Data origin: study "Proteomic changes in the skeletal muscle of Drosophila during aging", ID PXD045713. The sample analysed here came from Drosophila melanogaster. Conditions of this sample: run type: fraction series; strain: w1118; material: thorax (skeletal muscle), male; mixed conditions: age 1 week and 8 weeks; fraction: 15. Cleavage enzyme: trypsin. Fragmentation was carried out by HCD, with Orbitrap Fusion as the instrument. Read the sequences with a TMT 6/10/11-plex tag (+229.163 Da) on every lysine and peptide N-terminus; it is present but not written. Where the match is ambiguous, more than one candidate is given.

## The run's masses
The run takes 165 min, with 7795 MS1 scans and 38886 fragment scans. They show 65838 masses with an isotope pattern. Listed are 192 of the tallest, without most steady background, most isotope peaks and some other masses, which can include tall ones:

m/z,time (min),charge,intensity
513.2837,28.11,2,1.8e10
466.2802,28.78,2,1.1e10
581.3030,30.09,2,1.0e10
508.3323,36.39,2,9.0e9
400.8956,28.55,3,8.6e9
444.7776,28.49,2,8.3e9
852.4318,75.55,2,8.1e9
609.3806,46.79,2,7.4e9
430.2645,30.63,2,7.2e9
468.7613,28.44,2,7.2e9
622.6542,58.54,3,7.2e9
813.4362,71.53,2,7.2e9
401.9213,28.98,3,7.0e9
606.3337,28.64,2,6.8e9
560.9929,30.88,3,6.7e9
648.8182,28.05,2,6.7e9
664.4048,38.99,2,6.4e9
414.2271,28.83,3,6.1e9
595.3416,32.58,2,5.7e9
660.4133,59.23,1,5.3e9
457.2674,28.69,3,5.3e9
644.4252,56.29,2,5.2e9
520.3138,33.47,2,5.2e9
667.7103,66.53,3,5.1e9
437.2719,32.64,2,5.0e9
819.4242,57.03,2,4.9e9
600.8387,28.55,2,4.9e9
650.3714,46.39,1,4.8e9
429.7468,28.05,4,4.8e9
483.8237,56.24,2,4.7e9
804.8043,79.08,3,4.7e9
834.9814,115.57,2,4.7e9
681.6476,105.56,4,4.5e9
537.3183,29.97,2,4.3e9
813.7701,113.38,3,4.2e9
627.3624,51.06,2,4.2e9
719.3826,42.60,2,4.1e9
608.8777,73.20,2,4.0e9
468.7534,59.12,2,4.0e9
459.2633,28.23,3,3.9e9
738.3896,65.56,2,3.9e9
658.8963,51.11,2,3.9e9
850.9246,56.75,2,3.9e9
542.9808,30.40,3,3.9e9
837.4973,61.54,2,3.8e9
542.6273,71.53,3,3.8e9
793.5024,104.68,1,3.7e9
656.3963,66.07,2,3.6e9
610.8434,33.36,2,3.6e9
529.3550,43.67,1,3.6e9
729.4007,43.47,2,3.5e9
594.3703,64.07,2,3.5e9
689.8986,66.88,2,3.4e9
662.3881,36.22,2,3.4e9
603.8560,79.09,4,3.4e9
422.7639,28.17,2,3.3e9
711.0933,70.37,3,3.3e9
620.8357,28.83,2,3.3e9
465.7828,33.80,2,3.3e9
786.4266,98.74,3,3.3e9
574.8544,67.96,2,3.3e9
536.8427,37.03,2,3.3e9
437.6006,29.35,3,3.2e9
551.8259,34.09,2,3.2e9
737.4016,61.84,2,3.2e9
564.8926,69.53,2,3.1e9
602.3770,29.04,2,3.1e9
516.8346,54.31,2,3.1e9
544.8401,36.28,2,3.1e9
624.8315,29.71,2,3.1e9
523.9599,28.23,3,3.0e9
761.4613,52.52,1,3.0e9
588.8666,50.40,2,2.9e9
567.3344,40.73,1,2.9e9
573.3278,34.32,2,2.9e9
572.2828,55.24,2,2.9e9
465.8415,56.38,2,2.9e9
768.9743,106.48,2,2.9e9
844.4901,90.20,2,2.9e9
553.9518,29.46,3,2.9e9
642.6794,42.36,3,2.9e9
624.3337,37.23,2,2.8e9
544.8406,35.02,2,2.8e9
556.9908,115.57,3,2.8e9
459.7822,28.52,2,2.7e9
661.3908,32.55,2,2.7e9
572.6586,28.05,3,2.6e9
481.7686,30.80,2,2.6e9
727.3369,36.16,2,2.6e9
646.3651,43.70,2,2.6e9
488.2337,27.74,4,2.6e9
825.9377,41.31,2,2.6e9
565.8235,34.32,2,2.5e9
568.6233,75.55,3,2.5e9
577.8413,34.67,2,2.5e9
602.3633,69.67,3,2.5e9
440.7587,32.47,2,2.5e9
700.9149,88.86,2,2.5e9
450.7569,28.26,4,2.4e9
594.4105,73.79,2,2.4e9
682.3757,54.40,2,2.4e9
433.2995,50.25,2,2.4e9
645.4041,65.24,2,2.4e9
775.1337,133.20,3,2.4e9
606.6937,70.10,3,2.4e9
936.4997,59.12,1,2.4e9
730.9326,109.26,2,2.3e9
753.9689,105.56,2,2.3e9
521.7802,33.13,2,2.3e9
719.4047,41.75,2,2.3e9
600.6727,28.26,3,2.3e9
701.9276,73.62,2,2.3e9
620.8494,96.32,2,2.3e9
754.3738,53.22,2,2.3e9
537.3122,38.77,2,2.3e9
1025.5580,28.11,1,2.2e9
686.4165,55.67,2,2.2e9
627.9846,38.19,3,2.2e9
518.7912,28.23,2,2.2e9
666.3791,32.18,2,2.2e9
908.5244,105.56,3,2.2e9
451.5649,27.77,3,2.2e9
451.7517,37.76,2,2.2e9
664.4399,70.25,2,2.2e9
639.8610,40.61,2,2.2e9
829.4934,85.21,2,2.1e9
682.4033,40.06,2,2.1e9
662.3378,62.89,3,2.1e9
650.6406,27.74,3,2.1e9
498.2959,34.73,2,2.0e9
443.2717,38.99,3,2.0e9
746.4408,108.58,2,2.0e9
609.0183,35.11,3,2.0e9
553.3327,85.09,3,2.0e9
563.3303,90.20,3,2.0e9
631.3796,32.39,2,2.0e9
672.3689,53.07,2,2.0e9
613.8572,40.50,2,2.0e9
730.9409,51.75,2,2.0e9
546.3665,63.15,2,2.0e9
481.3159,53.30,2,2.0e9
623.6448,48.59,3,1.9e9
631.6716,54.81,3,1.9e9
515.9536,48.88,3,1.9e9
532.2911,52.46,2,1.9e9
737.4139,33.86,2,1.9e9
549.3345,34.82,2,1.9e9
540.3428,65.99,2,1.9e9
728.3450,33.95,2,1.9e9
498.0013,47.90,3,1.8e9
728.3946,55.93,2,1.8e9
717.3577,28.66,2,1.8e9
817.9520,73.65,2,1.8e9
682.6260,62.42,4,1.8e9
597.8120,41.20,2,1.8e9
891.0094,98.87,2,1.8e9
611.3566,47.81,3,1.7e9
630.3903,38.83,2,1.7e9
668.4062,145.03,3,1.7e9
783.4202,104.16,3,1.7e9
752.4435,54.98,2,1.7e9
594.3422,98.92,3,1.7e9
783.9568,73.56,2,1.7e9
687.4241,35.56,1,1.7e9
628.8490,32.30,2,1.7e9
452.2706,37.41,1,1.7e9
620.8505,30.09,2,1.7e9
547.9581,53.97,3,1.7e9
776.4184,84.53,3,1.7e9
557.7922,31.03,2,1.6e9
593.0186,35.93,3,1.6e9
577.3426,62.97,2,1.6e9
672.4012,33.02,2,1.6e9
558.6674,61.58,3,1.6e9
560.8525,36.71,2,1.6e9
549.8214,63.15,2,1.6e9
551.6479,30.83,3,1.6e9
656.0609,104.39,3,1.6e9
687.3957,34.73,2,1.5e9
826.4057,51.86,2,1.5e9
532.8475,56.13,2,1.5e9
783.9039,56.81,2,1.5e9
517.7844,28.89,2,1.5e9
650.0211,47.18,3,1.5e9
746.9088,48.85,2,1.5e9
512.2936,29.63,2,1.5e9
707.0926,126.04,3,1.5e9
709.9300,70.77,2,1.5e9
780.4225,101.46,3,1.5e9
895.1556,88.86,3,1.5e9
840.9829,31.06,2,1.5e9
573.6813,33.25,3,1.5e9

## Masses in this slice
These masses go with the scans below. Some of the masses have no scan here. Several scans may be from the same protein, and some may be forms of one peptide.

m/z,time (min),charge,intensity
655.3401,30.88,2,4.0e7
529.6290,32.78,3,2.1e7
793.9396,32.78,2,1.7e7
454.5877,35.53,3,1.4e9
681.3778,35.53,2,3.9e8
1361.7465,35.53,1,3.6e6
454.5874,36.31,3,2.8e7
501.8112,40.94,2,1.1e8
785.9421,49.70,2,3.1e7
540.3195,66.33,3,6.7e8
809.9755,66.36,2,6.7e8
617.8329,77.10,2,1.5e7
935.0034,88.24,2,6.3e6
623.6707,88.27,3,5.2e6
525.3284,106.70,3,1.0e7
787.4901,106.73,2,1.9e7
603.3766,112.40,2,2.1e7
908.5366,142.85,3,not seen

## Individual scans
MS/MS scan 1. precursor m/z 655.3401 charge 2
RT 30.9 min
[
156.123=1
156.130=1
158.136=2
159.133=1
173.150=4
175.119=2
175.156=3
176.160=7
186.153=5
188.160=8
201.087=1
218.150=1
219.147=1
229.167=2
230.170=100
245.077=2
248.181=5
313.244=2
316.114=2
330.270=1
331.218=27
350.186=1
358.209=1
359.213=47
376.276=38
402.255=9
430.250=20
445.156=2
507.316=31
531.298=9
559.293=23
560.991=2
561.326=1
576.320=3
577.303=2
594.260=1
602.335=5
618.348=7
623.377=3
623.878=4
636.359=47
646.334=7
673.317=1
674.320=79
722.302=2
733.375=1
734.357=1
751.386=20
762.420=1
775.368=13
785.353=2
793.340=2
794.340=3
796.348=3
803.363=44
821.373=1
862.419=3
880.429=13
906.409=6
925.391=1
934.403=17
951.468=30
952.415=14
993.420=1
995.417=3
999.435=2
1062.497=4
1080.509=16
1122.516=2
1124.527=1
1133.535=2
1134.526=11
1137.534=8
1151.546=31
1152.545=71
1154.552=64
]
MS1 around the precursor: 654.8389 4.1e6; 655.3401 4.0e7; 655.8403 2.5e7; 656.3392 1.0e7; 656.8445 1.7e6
Potential peptides:
1. EAEDEMK	0.99
Source protein: Probable nucleoporin Nup54 (Nup54, Q9V6B9)
Annotated peaks:
  201.087 int. AE
  230.170 tag ion
  245.077 int. ED
  316.114 int. AED
  331.218 a1
  359.213 b1
  376.276 y1
  402.255 a2
  430.250 b2
  445.156 int. AEDE
  507.316 y2
  531.298 a3
  559.293 b3
  618.348 y3-H2O
  636.359 y3
  646.334 precursor-H2O++
  674.320 b4
  733.375 y4-H2O
  734.357 y4-NH3
  751.386 y4
  775.368 a5
  785.353 b5-H2O
  803.363 b5
  862.419 y5-H2O
  880.429 y5
  906.409 a6
  934.403 b6
  951.468 y6

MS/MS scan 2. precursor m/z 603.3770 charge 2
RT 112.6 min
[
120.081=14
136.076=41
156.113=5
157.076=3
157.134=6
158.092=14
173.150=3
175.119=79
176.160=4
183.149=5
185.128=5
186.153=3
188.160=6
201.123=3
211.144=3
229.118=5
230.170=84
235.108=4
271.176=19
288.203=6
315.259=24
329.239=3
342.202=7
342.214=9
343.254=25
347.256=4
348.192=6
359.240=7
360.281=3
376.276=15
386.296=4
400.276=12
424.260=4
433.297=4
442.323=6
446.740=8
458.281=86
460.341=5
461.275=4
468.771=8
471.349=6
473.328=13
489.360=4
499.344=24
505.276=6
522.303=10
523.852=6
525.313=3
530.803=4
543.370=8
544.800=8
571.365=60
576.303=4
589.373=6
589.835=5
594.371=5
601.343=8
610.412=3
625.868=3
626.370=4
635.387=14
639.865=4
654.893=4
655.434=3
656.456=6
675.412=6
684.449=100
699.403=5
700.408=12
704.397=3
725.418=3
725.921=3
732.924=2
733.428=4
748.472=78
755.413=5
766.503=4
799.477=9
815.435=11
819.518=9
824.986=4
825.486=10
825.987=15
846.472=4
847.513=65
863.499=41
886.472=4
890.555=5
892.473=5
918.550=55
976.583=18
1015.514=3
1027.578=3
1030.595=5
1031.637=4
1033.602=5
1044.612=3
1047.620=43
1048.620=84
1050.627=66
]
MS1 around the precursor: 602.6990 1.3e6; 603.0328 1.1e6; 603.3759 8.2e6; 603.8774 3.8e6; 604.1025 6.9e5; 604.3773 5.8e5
Potential peptides:
1. IDILYALR	0.99
Source protein: FI03861p (CG30392-RA, C4IXZ9)
Annotated peaks:
  136.076 imm Y
  157.134 int. AL-CO
  158.092 y1-NH3
  175.119 y1
  185.128 int. AL
  201.123 int. DI-CO
  229.118 int. DI
  230.170 tag ion
  235.108 int. YA
  271.176 y2-NH3
  288.203 y2
  315.259 a1
  342.202 int. DIL
  342.214 y3-NH3
  343.254 b1
  348.192 int. LYA
  359.240 y3
  458.281 b2
  461.275 int. ILYA
  505.276 y4-NH3
  522.303 y4
  543.370 a3
  571.365 b3
  594.371 precursor-H2O++
  635.387 y5
  656.456 a4
  684.449 b4
  748.472 y6
  819.518 a5
  846.472 y7-NH3
  847.513 b5
  863.499 y7
  890.555 a6
  918.550 b6
  1031.637 b7

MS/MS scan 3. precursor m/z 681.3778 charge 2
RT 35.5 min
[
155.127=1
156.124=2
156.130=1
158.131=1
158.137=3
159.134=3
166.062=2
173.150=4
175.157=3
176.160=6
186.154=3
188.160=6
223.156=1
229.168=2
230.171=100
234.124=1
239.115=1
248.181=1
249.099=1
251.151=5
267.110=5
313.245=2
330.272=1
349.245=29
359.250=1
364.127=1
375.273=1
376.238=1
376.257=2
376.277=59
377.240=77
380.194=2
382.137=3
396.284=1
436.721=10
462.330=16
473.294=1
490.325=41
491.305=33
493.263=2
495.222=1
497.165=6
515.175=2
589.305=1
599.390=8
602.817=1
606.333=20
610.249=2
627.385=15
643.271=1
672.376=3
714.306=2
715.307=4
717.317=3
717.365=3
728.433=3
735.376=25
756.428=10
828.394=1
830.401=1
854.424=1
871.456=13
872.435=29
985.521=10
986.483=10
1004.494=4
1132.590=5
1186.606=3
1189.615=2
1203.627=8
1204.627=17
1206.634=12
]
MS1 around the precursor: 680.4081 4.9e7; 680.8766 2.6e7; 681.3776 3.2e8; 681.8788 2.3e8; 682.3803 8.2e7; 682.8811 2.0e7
Potential peptides:
1. FIHEDDK	0.99
Source protein: Histidine triad nucleotide binding protein 1, isoform A (HINT1, Q8STA5)
Annotated peaks:
  223.156 int. IH-CO
  230.171 tag ion
  239.115 int. HE-CO
  249.099 int. HE-H2O
  251.151 int. IH
  267.110 int. HE
  349.245 a1
  359.250 y1-NH3
  364.127 int. HED-H2O
  376.277 y1
  377.240 b1
  380.194 int. IHE
  382.137 int. HED
  436.721 y5++
  462.330 a2
  473.294 y2-H2O
  490.325 b2
  491.305 y2
  493.263 y6++
  495.222 int. IHED
  497.165 int. HEDD
  589.305 y3-NH3
  599.390 a3
  606.333 y3
  627.385 b3
  672.376 precursor-H2O++
  717.365 y4-H2O
  728.433 a4
  735.376 y4
  756.428 b4
  854.424 y5-H2O
  871.456 b5
  872.435 y5
  985.521 y6
  986.483 b6

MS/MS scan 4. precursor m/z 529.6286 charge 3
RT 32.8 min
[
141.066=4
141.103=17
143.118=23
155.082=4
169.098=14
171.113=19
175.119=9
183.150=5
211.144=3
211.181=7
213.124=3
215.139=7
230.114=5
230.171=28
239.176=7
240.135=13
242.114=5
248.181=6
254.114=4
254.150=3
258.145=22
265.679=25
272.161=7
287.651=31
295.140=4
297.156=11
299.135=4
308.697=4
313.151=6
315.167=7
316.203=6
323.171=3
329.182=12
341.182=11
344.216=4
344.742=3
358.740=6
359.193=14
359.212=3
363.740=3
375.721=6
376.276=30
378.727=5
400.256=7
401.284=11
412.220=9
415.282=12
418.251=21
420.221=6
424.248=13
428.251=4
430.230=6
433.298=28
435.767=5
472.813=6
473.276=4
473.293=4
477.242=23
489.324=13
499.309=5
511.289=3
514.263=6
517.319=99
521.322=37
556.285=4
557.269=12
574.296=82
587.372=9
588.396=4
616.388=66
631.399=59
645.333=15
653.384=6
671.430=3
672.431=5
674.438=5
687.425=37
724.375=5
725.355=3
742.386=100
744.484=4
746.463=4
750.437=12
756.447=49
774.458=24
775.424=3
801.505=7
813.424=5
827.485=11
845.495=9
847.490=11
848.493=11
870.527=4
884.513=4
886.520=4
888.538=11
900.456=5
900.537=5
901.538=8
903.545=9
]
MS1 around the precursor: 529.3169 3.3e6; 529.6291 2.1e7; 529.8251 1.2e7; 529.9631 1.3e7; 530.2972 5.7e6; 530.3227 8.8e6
Potential peptides:
1. STVVASAPAPGSASR	0.99
Source protein: RAC serine/threonine-protein kinase (Akt, Q8INB9)
Annotated peaks:
  141.103 int. AP-CO
  143.118 int. VA-CO
  155.082 int. PG
  169.098 int. AP
  171.113 int. VA
  175.119 y1
  230.114 int. ASA
  230.171 tag ion
  240.135 int. APA
  242.114 int. PGS
  258.145 int. VAS
  287.651 y6++
  313.151 int. APGS
  323.171 y7++
  329.182 int. VASA
  418.251 b2
  420.221 y4
  477.242 y5
  489.324 a3
  499.309 b3-H2O
  517.319 b3
  556.285 y6-H2O
  557.269 y6-NH3
  574.296 y6
  588.396 a4
  616.388 b4
  645.333 y7
  687.425 b5
  724.375 y8-H2O
  725.355 y8-NH3
  742.386 y8
  746.463 a6
  756.447 b6-H2O
  774.458 b6
  813.424 y9
  827.485 b7-H2O
  845.495 b7
  900.456 y10

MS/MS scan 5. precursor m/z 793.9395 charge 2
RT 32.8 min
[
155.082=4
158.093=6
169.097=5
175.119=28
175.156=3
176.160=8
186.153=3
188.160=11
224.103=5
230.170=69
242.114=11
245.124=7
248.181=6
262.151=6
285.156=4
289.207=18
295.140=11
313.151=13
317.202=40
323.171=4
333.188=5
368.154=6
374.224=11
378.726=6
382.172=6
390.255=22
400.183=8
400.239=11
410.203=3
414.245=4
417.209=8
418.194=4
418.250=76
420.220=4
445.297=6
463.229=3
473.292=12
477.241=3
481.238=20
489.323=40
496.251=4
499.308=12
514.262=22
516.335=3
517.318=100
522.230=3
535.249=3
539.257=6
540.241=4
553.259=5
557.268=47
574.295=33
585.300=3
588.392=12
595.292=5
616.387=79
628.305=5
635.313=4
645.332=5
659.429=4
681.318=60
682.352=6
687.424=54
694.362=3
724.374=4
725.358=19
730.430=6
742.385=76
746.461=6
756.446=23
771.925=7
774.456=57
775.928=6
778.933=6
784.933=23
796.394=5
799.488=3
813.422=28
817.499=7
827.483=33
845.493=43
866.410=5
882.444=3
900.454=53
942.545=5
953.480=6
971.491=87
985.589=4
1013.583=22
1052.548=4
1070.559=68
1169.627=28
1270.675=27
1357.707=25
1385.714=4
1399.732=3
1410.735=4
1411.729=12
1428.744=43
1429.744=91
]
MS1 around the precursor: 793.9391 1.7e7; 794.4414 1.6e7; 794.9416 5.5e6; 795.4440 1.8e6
Same neutral mass as scan 4, at another charge and at about the same time. Shared peaks include scan 4's y4, y5, y6, y7, y7++, y8, y9 and y10.
Potential peptides:
1. STVVASAPAPGSASR	0.99
Source protein: RAC serine/threonine-protein kinase (Akt, Q8INB9)
Annotated peaks:
  155.082 int. PG
  158.093 y1-NH3
  169.097 int. AP
  175.119 y1
  224.103 int. PGS-H2O
  230.170 tag ion
  242.114 int. PGS
  245.124 y2-NH3
  262.151 y2
  289.207 a1
  313.151 int. APGS
  317.202 b1
  323.171 y7++
  333.188 y3
  390.255 a2
  400.183 int. PGSAS
  400.239 b2-H2O
  410.203 int. PAPGS
  418.250 b2
  420.220 y4
  477.241 y5
  481.238 int. PAPGSA
  489.323 a3
  499.308 b3-H2O
  517.318 b3
  557.268 y6-NH3
  574.295 y6
  588.392 a4
  616.387 b4
  628.305 y7-NH3
  645.332 y7
  659.429 a5
  687.424 b5
  724.374 y8-H2O
  725.358 y8-NH3
  742.385 y8
  746.461 a6
  756.446 b6-H2O
  774.456 b6
  784.933 precursor-H2O++
  796.394 y9-NH3
  813.422 y9
  817.499 a7
  827.483 b7-H2O
  845.493 b7
  882.444 y10-H2O
  900.454 y10
  942.545 b8
  953.480 y11-H2O
  971.491 y11
  985.589 a9
  1013.583 b9
  1052.548 y12-H2O
  1070.559 y12
  1169.627 y13
  1270.675 y14

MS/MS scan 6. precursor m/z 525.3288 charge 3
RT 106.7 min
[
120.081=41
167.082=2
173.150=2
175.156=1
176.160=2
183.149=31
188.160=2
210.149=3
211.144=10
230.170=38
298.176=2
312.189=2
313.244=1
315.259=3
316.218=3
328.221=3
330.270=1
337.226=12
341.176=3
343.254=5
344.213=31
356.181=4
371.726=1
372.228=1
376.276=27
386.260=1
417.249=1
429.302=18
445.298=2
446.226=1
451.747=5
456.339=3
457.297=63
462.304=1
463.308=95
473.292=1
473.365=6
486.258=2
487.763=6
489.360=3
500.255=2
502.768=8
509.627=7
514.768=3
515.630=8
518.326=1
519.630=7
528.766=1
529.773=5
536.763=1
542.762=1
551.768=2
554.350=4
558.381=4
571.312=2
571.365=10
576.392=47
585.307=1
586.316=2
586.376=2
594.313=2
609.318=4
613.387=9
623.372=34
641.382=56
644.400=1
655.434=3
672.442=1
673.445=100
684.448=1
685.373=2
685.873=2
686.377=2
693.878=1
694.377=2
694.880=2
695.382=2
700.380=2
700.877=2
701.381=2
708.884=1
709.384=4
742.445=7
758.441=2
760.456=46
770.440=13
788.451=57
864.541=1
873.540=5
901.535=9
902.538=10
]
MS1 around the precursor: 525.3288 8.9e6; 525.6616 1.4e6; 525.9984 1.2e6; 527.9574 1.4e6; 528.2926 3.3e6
Potential peptides:
1. NLPSFIPLSK	0.99
Source protein: CAP, isoform R (CAP, Q966V0)
Annotated peaks:
  120.081 imm F
  183.149 int. LP-CO
  211.144 int. LP
  230.170 tag ion
  298.176 int. LPS
  316.218 a1
  328.221 y4-H2O++
  337.226 y4++
  344.213 b1
  376.276 y1
  429.302 a2
  445.298 y2-H2O
  457.297 b2
  463.308 y2
  554.350 b3
  558.381 y3-H2O
  576.392 y3
  613.387 a4
  623.372 b4-H2O
  641.382 b4
  655.434 y4-H2O
  673.445 y4
  760.456 a5
  770.440 b5-H2O
  788.451 b5
  873.540 a6
  901.535 b6
  902.538 b6 13C

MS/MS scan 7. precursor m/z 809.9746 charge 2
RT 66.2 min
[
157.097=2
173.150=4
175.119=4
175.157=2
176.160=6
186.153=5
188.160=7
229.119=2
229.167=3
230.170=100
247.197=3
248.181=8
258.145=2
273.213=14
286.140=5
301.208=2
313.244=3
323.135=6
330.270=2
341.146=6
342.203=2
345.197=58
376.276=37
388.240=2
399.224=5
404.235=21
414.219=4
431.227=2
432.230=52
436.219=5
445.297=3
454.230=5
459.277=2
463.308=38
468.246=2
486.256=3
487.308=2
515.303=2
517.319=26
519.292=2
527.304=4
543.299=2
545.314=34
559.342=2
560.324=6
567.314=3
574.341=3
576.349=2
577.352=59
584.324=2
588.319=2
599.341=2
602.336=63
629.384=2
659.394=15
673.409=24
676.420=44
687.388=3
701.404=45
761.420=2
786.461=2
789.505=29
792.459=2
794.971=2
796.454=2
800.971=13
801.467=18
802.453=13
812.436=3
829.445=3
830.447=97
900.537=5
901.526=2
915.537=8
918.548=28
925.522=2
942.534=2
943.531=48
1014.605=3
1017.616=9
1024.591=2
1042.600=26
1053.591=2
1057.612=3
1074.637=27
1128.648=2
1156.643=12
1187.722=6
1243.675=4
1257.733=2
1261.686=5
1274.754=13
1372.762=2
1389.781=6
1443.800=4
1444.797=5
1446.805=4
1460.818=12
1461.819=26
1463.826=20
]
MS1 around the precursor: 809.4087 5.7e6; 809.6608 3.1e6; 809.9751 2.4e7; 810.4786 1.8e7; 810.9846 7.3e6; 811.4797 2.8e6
Potential peptides:
1. DSLGVEIVNSK	0.99
Source protein: Adenylyl cyclase-associated protein (capt, Q9VPX6)
Annotated peaks:
  157.097 int. GV
  229.119 int. VE
  230.170 tag ion
  258.145 int. SLG
  286.140 int. GVE
  342.203 int. VEI
  345.197 b1
  376.276 y1
  399.224 int. LGVE
  404.235 a2
  414.219 b2-H2O
  432.230 b2
  445.297 y2-H2O
  463.308 y2
  517.319 a3
  527.304 b3-H2O
  545.314 b3
  559.342 y3-H2O
  560.324 y3-NH3
  574.341 a4
  577.352 y3
  584.324 b4-H2O
  602.336 b4
  659.394 y4-NH3
  673.409 a5
  676.420 y4
  701.404 b5
  789.505 y5
  800.971 precursor-H2O++
  801.467 precursor-NH3++
  802.453 a6
  812.436 b6-H2O
  830.447 b6
  900.537 y6-H2O
  901.526 y6-NH3
  915.537 a7
  918.548 y6
  925.522 b7-H2O
  943.531 b7
  1014.605 a8
  1017.616 y7
  1024.591 b8-H2O
  1042.600 b8
  1057.612 y8-NH3
  1074.637 y8
  1128.648 a9
  1156.643 b9
  1187.722 y9
  1243.675 b10
  1257.733 y10-NH3
  1274.754 y10

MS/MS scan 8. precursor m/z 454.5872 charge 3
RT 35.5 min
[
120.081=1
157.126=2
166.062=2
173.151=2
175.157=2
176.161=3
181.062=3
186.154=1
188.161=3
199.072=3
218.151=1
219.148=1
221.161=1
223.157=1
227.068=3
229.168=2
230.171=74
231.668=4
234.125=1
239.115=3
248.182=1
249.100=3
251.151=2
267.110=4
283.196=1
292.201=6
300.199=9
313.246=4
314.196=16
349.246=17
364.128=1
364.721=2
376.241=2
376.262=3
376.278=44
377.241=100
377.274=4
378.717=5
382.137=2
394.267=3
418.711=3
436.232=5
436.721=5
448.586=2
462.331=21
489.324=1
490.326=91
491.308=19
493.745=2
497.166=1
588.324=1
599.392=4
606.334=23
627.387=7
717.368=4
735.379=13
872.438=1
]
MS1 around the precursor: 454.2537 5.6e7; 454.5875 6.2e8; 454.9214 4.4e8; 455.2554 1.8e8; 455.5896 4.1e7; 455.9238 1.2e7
The same neutral mass as scan 3, in a different charge state and at about the same time. Shared peaks include scan 3's b2, b3, y1, y2, y3, y4, y5 and y5++.
Potential peptides:
1. FIHEDDK	0.99
Source protein: Histidine triad nucleotide binding protein 1, isoform A (HINT1, Q8STA5)
Annotated peaks:
  120.081 imm F
  223.157 int. IH-CO
  230.171 tag ion
  239.115 int. HE-CO
  249.100 int. HE-H2O
  251.151 int. IH
  267.110 int. HE
  314.196 b3++
  349.246 a1
  364.128 int. HED-H2O
  376.278 y1
  377.241 b1
  378.717 b4++
  382.137 int. HED
  436.232 b5++
  436.721 y5++
  448.586 precursor-H2O+++
  462.331 a2
  490.326 b2
  491.308 y2
  493.745 b6++
  497.166 int. HEDD
  588.324 y3-H2O
  599.392 a3
  606.334 y3
  627.387 b3
  717.368 y4-H2O
  735.379 y4
  872.438 y5

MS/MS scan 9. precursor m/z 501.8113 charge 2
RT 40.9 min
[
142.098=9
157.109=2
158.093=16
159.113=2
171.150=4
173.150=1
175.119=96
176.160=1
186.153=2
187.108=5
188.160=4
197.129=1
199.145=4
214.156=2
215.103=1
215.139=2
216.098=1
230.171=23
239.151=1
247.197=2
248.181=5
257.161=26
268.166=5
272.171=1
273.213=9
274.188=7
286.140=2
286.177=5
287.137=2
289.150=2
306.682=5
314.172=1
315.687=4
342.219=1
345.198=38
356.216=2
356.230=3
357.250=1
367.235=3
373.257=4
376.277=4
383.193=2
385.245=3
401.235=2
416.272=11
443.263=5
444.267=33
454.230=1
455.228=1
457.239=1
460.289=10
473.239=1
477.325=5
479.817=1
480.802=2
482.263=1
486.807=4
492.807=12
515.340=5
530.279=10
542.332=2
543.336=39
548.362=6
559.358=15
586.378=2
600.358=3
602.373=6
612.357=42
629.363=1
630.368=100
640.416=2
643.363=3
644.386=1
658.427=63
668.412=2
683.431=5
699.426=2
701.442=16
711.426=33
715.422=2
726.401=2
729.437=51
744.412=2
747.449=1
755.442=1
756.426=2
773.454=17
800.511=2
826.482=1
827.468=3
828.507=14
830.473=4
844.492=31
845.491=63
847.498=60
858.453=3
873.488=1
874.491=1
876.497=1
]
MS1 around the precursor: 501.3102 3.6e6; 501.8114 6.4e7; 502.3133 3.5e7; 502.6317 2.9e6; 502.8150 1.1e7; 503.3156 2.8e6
Potential peptides:
1. DVVSVVR	0.99
Source protein: Ornithine aminotransferase, mitochondrial (Oat, Q9VW26)
Annotated peaks:
  157.109 y1-H2O
  158.093 y1-NH3
  159.113 int. VS-CO
  171.150 int. VV-CO
  175.119 y1
  187.108 int. VS
  199.145 int. VV
  230.171 tag ion
  257.161 y2-NH3
  268.166 int. VVS-H2O
  274.188 y2
  286.177 int. VVS
  345.198 b1
  356.230 y3-NH3
  373.257 y3
  385.245 int. VVSV
  416.272 a2
  443.263 y4-NH3
  444.267 b2
  460.289 y4
  492.807 precursor-H2O++
  515.340 a3
  542.332 y5-NH3
  543.336 b3
  559.358 y5
  602.373 a4
  612.357 b4-H2O
  630.368 b4
  640.416 y6-H2O
  658.427 y6
  701.442 a5
  711.426 b5-H2O
  729.437 b5
  800.511 a6
  828.507 b6

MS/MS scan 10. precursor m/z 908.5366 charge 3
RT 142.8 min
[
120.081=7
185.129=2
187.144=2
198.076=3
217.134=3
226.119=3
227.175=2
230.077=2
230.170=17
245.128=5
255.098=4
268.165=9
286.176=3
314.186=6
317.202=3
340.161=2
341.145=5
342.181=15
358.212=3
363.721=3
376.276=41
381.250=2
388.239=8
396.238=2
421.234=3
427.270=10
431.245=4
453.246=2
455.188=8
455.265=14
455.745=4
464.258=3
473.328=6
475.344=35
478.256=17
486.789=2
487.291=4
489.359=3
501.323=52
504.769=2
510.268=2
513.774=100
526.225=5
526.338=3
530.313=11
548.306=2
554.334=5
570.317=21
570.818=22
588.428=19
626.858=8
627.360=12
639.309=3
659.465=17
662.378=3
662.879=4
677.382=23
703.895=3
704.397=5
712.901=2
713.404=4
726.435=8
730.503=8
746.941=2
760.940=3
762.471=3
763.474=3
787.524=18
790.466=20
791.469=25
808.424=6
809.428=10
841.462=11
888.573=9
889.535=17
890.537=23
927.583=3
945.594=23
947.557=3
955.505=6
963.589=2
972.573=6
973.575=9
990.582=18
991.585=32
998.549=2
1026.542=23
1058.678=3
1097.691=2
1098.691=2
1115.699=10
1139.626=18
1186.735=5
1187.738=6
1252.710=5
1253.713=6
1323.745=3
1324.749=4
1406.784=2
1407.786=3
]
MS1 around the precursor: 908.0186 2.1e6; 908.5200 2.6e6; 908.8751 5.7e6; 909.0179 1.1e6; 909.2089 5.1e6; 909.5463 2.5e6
Potential peptides:
1. SALPQDNALLATLAGLGTGAAIVK	0.90
Source protein: GEO09659p1 (Dmel\CG13220, Q6NP72)
Annotated peaks:
  230.170 tag ion
  268.165 int. LAT-H2O
  286.176 int. LAT
  317.202 b1
  341.145 int. PQD
  376.276 y1
  388.239 b2
  455.188 int. PQDN
  473.328 a3
  475.344 y2
  501.323 b3
  526.225 int. PQDNA
  588.428 y3
  639.309 int. PQDNAL
  659.465 y4
  726.435 b5
  730.503 y5
  787.524 y6
  841.462 b6
  888.573 y7
  927.583 y8-H2O
  945.594 y8
  955.505 b7
  990.582 y19-H2O++
  998.549 a8
  1026.542 b8
  1058.678 y9
  1097.691 y10-H2O
  1098.691 y10-H2O 13C
  1115.699 y10
  1139.626 b9
  1186.735 y11
  1187.738 y11 13C
  1252.710 b10
  1253.713 b10 13C
  1323.745 b11
  1324.749 b11 13C
  1406.784 b12-H2O
  1407.786 b12-H2O 13C

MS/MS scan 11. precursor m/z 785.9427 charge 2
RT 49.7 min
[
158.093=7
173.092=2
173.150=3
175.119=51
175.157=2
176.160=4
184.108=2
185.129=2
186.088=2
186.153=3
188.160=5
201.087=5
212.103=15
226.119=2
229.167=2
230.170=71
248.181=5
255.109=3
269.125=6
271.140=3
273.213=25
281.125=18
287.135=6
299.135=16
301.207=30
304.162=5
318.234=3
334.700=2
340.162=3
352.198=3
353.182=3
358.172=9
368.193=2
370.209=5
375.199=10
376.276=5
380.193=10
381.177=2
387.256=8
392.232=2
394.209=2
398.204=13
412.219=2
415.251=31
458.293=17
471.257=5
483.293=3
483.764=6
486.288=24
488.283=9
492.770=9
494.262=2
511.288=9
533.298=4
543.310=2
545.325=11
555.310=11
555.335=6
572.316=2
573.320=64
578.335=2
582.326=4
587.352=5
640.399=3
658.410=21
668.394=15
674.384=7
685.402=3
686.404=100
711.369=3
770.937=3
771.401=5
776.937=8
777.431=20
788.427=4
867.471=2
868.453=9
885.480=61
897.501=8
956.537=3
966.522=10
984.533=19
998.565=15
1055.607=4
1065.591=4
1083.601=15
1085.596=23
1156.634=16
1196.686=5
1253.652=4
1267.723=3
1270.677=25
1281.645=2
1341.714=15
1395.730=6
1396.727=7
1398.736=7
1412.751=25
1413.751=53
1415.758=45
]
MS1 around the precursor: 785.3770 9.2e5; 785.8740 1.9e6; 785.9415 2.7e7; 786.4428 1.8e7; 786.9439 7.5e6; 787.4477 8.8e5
Potential peptides:
1. ANASLPNSVIAER	0.99
Source protein: Nuclear pore complex protein Nup88 (mbo, Q9GYU8)
Annotated peaks:
  158.093 y1-NH3
  173.092 int. AE-CO
  175.119 y1
  184.108 int. PN-CO
  185.129 int. IA
  186.088 int. NA
  201.087 int. AE
  212.103 int. PN
  230.170 tag ion
  273.213 a1
  281.125 int. PNS-H2O
  287.135 y2-NH3
  299.135 int. PNS
  301.207 b1
  304.162 y2
  358.172 y3-NH3
  375.199 y3
  387.256 a2
  398.204 int. PNSV
  412.219 int. SLPN
  415.251 b2
  458.293 a3
  471.257 y4-NH3
  486.288 b3
  488.283 y4
  511.288 int. PNSVI
  545.325 a4
  555.310 b4-H2O
  573.320 b4
  582.326 int. PNSVIA
  587.352 y5
  658.410 a5
  668.394 b5-H2O
  674.384 y6
  686.404 b5
  771.401 y7-NH3
  776.937 precursor-H2O++
  777.431 precursor-NH3++
  788.427 y7
  867.471 y8-H2O
  868.453 y8-NH3
  885.480 y8
  897.501 b7
  956.537 a8
  966.522 b8-H2O
  984.533 b8
  998.565 y9
  1055.607 a9
  1065.591 b9-H2O
  1083.601 b9
  1085.596 y10
  1156.634 y11
  1196.686 b10
  1253.652 y12-NH3
  1267.723 b11
  1270.677 y12

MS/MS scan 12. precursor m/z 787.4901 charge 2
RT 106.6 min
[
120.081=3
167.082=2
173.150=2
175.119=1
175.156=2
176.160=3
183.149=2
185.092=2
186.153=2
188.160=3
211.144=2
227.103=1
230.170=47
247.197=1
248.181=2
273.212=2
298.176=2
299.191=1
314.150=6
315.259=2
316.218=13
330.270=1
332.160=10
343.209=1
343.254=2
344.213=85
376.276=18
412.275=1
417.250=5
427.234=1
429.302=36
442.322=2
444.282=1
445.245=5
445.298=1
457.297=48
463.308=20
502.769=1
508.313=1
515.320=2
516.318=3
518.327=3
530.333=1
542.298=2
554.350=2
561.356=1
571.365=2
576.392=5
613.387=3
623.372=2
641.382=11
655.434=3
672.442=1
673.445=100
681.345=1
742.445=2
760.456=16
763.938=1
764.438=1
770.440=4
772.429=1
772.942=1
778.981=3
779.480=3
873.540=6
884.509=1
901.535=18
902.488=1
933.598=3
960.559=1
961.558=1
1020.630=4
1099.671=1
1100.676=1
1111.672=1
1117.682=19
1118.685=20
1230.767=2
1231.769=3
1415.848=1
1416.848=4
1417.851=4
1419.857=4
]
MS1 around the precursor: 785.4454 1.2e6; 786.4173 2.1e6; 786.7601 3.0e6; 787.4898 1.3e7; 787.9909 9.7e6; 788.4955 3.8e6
The same neutral mass as scan 6, at another charge and at about the same time. Recurring here: that scan's b2, b3, b4, b6, y1, y2, y3 and y4.
Potential peptides:
1. NLPSFIPLSK	0.99
Source protein: CAP, isoform R (CAP, Q966V0)
Annotated peaks:
  120.081 imm F
  167.082 int. PS-H2O
  183.149 int. LP-CO
  185.092 int. PS
  211.144 int. LP
  230.170 tag ion
  298.176 int. LPS
  314.150 int. PSF-H2O
  316.218 a1
  332.160 int. PSF
  344.213 b1
  376.276 y1
  429.302 a2
  445.245 int. LPSF
  445.298 y2-H2O
  457.297 b2
  463.308 y2
  542.298 int. PSFIP
  554.350 b3
  576.392 y3
  613.387 a4
  623.372 b4-H2O
  641.382 b4
  655.434 y4-H2O
  673.445 y4
  770.440 b5-H2O
  778.981 precursor-NH3++
  779.480 precursor-NH3++ 13C
  873.540 a6
  884.509 b6-NH3
  901.535 b6
  933.598 y6
  1020.630 y7
  1099.671 y8-H2O
  1100.676 y8-H2O 13C
  1111.672 b8
  1117.682 y8
  1118.685 y8 13C
  1230.767 y9
  1231.769 y9 13C

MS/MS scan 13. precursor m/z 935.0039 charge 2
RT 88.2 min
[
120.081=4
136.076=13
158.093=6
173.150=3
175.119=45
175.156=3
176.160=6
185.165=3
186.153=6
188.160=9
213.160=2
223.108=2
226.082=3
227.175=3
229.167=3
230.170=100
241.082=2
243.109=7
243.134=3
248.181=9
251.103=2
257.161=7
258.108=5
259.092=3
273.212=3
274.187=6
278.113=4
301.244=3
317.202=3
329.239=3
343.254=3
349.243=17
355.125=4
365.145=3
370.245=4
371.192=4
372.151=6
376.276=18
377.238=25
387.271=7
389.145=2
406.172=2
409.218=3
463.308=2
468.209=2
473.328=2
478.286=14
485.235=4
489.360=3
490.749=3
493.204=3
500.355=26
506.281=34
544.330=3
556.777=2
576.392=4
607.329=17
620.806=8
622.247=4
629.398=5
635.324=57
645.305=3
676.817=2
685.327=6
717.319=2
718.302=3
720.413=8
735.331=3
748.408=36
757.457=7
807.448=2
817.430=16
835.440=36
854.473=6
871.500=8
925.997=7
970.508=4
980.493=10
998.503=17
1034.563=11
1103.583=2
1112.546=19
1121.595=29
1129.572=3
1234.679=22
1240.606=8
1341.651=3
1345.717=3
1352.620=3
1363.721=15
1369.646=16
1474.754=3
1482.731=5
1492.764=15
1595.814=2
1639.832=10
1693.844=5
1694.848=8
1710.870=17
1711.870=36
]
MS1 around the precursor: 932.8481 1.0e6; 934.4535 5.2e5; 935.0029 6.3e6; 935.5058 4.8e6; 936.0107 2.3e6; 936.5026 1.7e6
Potential peptides:
1. FEEISYNQELLVR	0.99
Source protein: Nuclear pore complex protein Nup88 (mbo, Q9GYU8)
Annotated peaks:
  120.081 imm F
  136.076 imm Y
  158.093 y1-NH3
  175.119 y1
  185.165 int. LV-CO
  213.160 int. LV
  223.108 int. SY-CO
  227.175 int. LL
  230.170 tag ion
  241.082 int. EE-H2O
  243.109 int. NQ
  243.134 int. EI
  251.103 int. SY
  257.161 y2-NH3
  258.108 int. QE
  259.092 int. EE
  274.187 y2
  278.113 int. YN
  349.243 a1
  365.145 int. SYN
  370.245 y3-NH3
  371.192 int. QEL
  372.151 int. NQE
  377.238 b1
  387.271 y3
  406.172 int. YNQ
  478.286 a2
  485.235 int. NQEL
  493.204 int. SYNQ
  500.355 y4
  506.281 b2
  607.329 a3
  629.398 y5
  635.324 b3
  720.413 a4
  748.408 b4
  757.457 y6
  807.448 a5
  817.430 b5-H2O
  835.440 b5
  854.473 y7-NH3
  871.500 y7
  925.997 precursor-H2O++
  970.508 a6
  980.493 b6-H2O
  998.503 b6
  1034.563 y8
  1103.583 y9-H2O
  1112.546 b7
  1121.595 y9
  1234.679 y10
  1240.606 b8
  1341.651 a9
  1345.717 y11-H2O
  1352.620 b9-NH3
  1363.721 y11
  1369.646 b9
  1474.754 y12-H2O
  1482.731 b10
  1492.764 y12
  1595.814 b11

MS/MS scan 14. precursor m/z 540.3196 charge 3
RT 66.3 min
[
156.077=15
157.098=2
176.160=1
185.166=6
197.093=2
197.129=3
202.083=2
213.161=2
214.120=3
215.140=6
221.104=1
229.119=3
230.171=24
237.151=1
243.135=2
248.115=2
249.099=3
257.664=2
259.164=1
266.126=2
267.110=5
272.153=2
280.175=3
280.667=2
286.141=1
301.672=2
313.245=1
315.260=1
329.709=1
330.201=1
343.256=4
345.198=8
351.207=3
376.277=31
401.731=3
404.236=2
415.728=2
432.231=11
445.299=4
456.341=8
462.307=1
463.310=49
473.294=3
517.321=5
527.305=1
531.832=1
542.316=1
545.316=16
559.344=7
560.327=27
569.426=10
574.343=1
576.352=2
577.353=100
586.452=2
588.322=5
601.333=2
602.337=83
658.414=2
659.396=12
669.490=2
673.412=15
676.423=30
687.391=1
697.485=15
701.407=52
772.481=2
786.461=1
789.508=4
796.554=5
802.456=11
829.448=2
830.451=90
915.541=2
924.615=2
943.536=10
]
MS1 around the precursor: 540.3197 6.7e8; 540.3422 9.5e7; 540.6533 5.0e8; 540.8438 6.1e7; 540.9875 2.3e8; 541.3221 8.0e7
Same neutral mass as scan 7, at another charge and at about the same time. Recurring here: that scan's b5, b6, b7, y1, y2, y3, y4 and y5.
Potential peptides:
1. DSLGVEIVNSK	0.99
Source protein: Adenylyl cyclase-associated protein (capt, Q9VPX6)
Annotated peaks:
  157.098 int. GV
  185.166 int. IV-CO
  202.083 int. NS
  213.161 int. IV
  214.120 int. VN
  215.140 int. EI-CO
  229.119 int. VE
  230.171 tag ion
  243.135 int. EI
  280.175 y3-H2O++
  280.667 y3-NH3++
  286.141 int. GVE
  329.709 y4-H2O++
  330.201 y4-NH3++
  345.198 b1
  376.277 y1
  404.236 a2
  432.231 b2
  445.299 y2-H2O
  463.310 y2
  517.321 a3
  527.305 b3-H2O
  545.316 b3
  559.344 y3-H2O
  560.327 y3-NH3
  574.343 a4
  577.353 y3
  602.337 b4
  658.414 y4-H2O
  659.396 y4-NH3
  673.412 a5
  676.423 y4
  701.407 b5
  772.481 y5-NH3
  789.508 y5
  802.456 a6
  830.451 b6
  915.541 a7
  943.536 b7

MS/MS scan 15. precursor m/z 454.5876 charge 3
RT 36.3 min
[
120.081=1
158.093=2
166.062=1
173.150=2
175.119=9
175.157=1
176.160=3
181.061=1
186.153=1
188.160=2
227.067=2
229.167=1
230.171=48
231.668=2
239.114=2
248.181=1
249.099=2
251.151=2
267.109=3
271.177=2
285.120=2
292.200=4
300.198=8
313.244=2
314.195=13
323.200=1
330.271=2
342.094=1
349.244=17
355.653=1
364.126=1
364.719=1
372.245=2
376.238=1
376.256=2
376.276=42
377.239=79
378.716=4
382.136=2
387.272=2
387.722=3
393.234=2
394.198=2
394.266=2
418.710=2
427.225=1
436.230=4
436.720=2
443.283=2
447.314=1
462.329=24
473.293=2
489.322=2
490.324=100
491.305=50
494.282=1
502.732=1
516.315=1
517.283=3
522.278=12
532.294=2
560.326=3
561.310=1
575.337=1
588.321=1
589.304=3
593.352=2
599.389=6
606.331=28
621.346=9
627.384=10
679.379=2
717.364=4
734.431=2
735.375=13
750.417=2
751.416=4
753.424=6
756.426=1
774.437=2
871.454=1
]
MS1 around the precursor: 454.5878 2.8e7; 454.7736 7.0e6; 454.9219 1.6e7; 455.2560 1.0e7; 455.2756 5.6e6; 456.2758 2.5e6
The same neutral mass as scan 3, in a different charge state. The peaks in common include that scan's b3, b4, b5, y1, y2, y3, y4 and y5++.
Potential peptides:
1. FIHEDDK	0.99
Source protein: Histidine triad nucleotide binding protein 1, isoform A (HINT1, Q8STA5)
Annotated peaks:
  120.081 imm F
  230.171 tag ion
  239.114 int. HE-CO
  249.099 int. HE-H2O
  251.151 int. IH
  267.109 int. HE
  314.195 b3++
  349.244 a1
  364.126 int. HED-H2O
  376.276 y1
  377.239 b1
  378.716 b4++
  382.136 int. HED
  427.225 b5-H2O++
  436.230 b5++
  436.720 y5++
  462.329 a2
  473.293 y2-H2O
  490.324 b2
  491.305 y2
  588.321 y3-H2O
  589.304 y3-NH3
  599.389 a3
  606.331 y3
  627.384 b3
  717.364 y4-H2O
  735.375 y4
  756.426 b4
  871.454 b5

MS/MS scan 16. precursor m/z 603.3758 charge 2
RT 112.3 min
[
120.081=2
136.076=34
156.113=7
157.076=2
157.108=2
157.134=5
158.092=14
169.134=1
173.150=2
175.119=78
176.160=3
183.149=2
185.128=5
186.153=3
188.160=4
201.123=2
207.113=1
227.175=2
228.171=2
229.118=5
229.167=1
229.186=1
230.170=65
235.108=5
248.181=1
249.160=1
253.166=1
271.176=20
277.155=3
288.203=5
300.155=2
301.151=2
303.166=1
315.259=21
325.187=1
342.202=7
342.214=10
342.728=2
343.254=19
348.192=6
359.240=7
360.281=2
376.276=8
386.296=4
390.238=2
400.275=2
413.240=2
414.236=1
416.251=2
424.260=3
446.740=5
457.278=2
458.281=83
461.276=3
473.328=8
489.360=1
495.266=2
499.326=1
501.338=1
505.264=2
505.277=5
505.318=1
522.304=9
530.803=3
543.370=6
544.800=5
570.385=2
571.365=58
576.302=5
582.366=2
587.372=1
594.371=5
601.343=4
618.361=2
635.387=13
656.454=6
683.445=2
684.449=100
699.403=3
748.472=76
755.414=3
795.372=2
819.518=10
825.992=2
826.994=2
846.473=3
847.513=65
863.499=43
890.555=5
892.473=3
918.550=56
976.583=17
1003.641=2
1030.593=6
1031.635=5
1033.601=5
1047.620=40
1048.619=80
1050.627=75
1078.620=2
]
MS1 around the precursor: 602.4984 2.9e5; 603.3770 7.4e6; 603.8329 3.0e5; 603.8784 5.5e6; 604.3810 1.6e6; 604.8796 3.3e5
Same precursor as scan 2 and at about the same time. Shared peaks include that scan's b7, y1, y2, y3, y4, y5, y6 and y7.
Potential peptides:
1. IDILYALR	0.99
Source protein: FI03861p (CG30392-RA, C4IXZ9)
Annotated peaks:
  136.076 imm Y
  157.108 y1-H2O
  157.134 int. AL-CO
  158.092 y1-NH3
  175.119 y1
  185.128 int. AL
  201.123 int. DI-CO
  207.113 int. YA-CO
  227.175 int. IL
  229.118 int. DI
  230.170 tag ion
  235.108 int. YA
  249.160 int. LY-CO
  271.176 y2-NH3
  277.155 int. LY
  288.203 y2
  315.259 a1
  342.202 int. DIL
  342.214 y3-NH3
  343.254 b1
  348.192 int. LYA
  359.240 y3
  390.238 int. ILY
  458.281 b2
  461.276 int. ILYA
  505.264 int. DILY
  505.277 y4-NH3
  522.304 y4
  543.370 a3
  571.365 b3
  594.371 precursor-H2O++
  618.361 y5-NH3
  635.387 y5
  656.454 a4
  684.449 b4
  748.472 y6
  819.518 a5
  846.473 y7-NH3
  847.513 b5
  863.499 y7
  890.555 a6
  918.550 b6
  1003.641 a7
  1031.635 b7

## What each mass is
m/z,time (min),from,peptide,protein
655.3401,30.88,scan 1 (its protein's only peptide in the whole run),EAEDEMK,Nup54 (rests on one peptide)
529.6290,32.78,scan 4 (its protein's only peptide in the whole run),STVVASAPAPGSASR,Akt (rests on one peptide)
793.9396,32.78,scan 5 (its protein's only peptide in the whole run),STVVASAPAPGSASR,Akt (rests on one peptide)
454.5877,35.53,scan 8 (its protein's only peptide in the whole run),FIHEDDK,HINT1 (rests on one peptide)
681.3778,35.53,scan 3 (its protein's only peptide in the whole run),FIHEDDK,HINT1 (rests on one peptide)
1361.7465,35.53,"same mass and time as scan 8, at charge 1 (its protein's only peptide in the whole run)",FIHEDDK,HINT1 (rests on one peptide)
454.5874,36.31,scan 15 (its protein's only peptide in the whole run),FIHEDDK,HINT1 (rests on one peptide)
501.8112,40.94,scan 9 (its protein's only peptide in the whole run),DVVSVVR,Oat (rests on one peptide)
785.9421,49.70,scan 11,ANASLPNSVIAER,mbo
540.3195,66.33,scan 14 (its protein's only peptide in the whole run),DSLGVEIVNSK,capt (rests on one peptide)
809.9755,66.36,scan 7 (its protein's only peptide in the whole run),DSLGVEIVNSK,capt (rests on one peptide)
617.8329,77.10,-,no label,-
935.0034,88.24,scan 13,FEEISYNQELLVR,mbo
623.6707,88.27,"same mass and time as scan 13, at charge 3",FEEISYNQELLVR,mbo
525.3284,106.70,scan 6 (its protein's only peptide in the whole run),NLPSFIPLSK,CAP (rests on one peptide)
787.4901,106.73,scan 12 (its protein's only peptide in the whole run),NLPSFIPLSK,CAP (rests on one peptide)
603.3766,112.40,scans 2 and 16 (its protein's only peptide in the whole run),IDILYALR,FI03861p (C4IXZ9) (rests on one peptide)
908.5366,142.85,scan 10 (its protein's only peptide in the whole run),SALPQDNALLATLAGLGTGAAIVK,GEO09659p1 (Q6NP72) (rests on one peptide)

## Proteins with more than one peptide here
- Scans 11 and 13: 2 peptides of Nuclear pore complex protein Nup88 (mbo, Q9GYU8). These scans cover residues 586-598 and 607-619 of its 702 residues.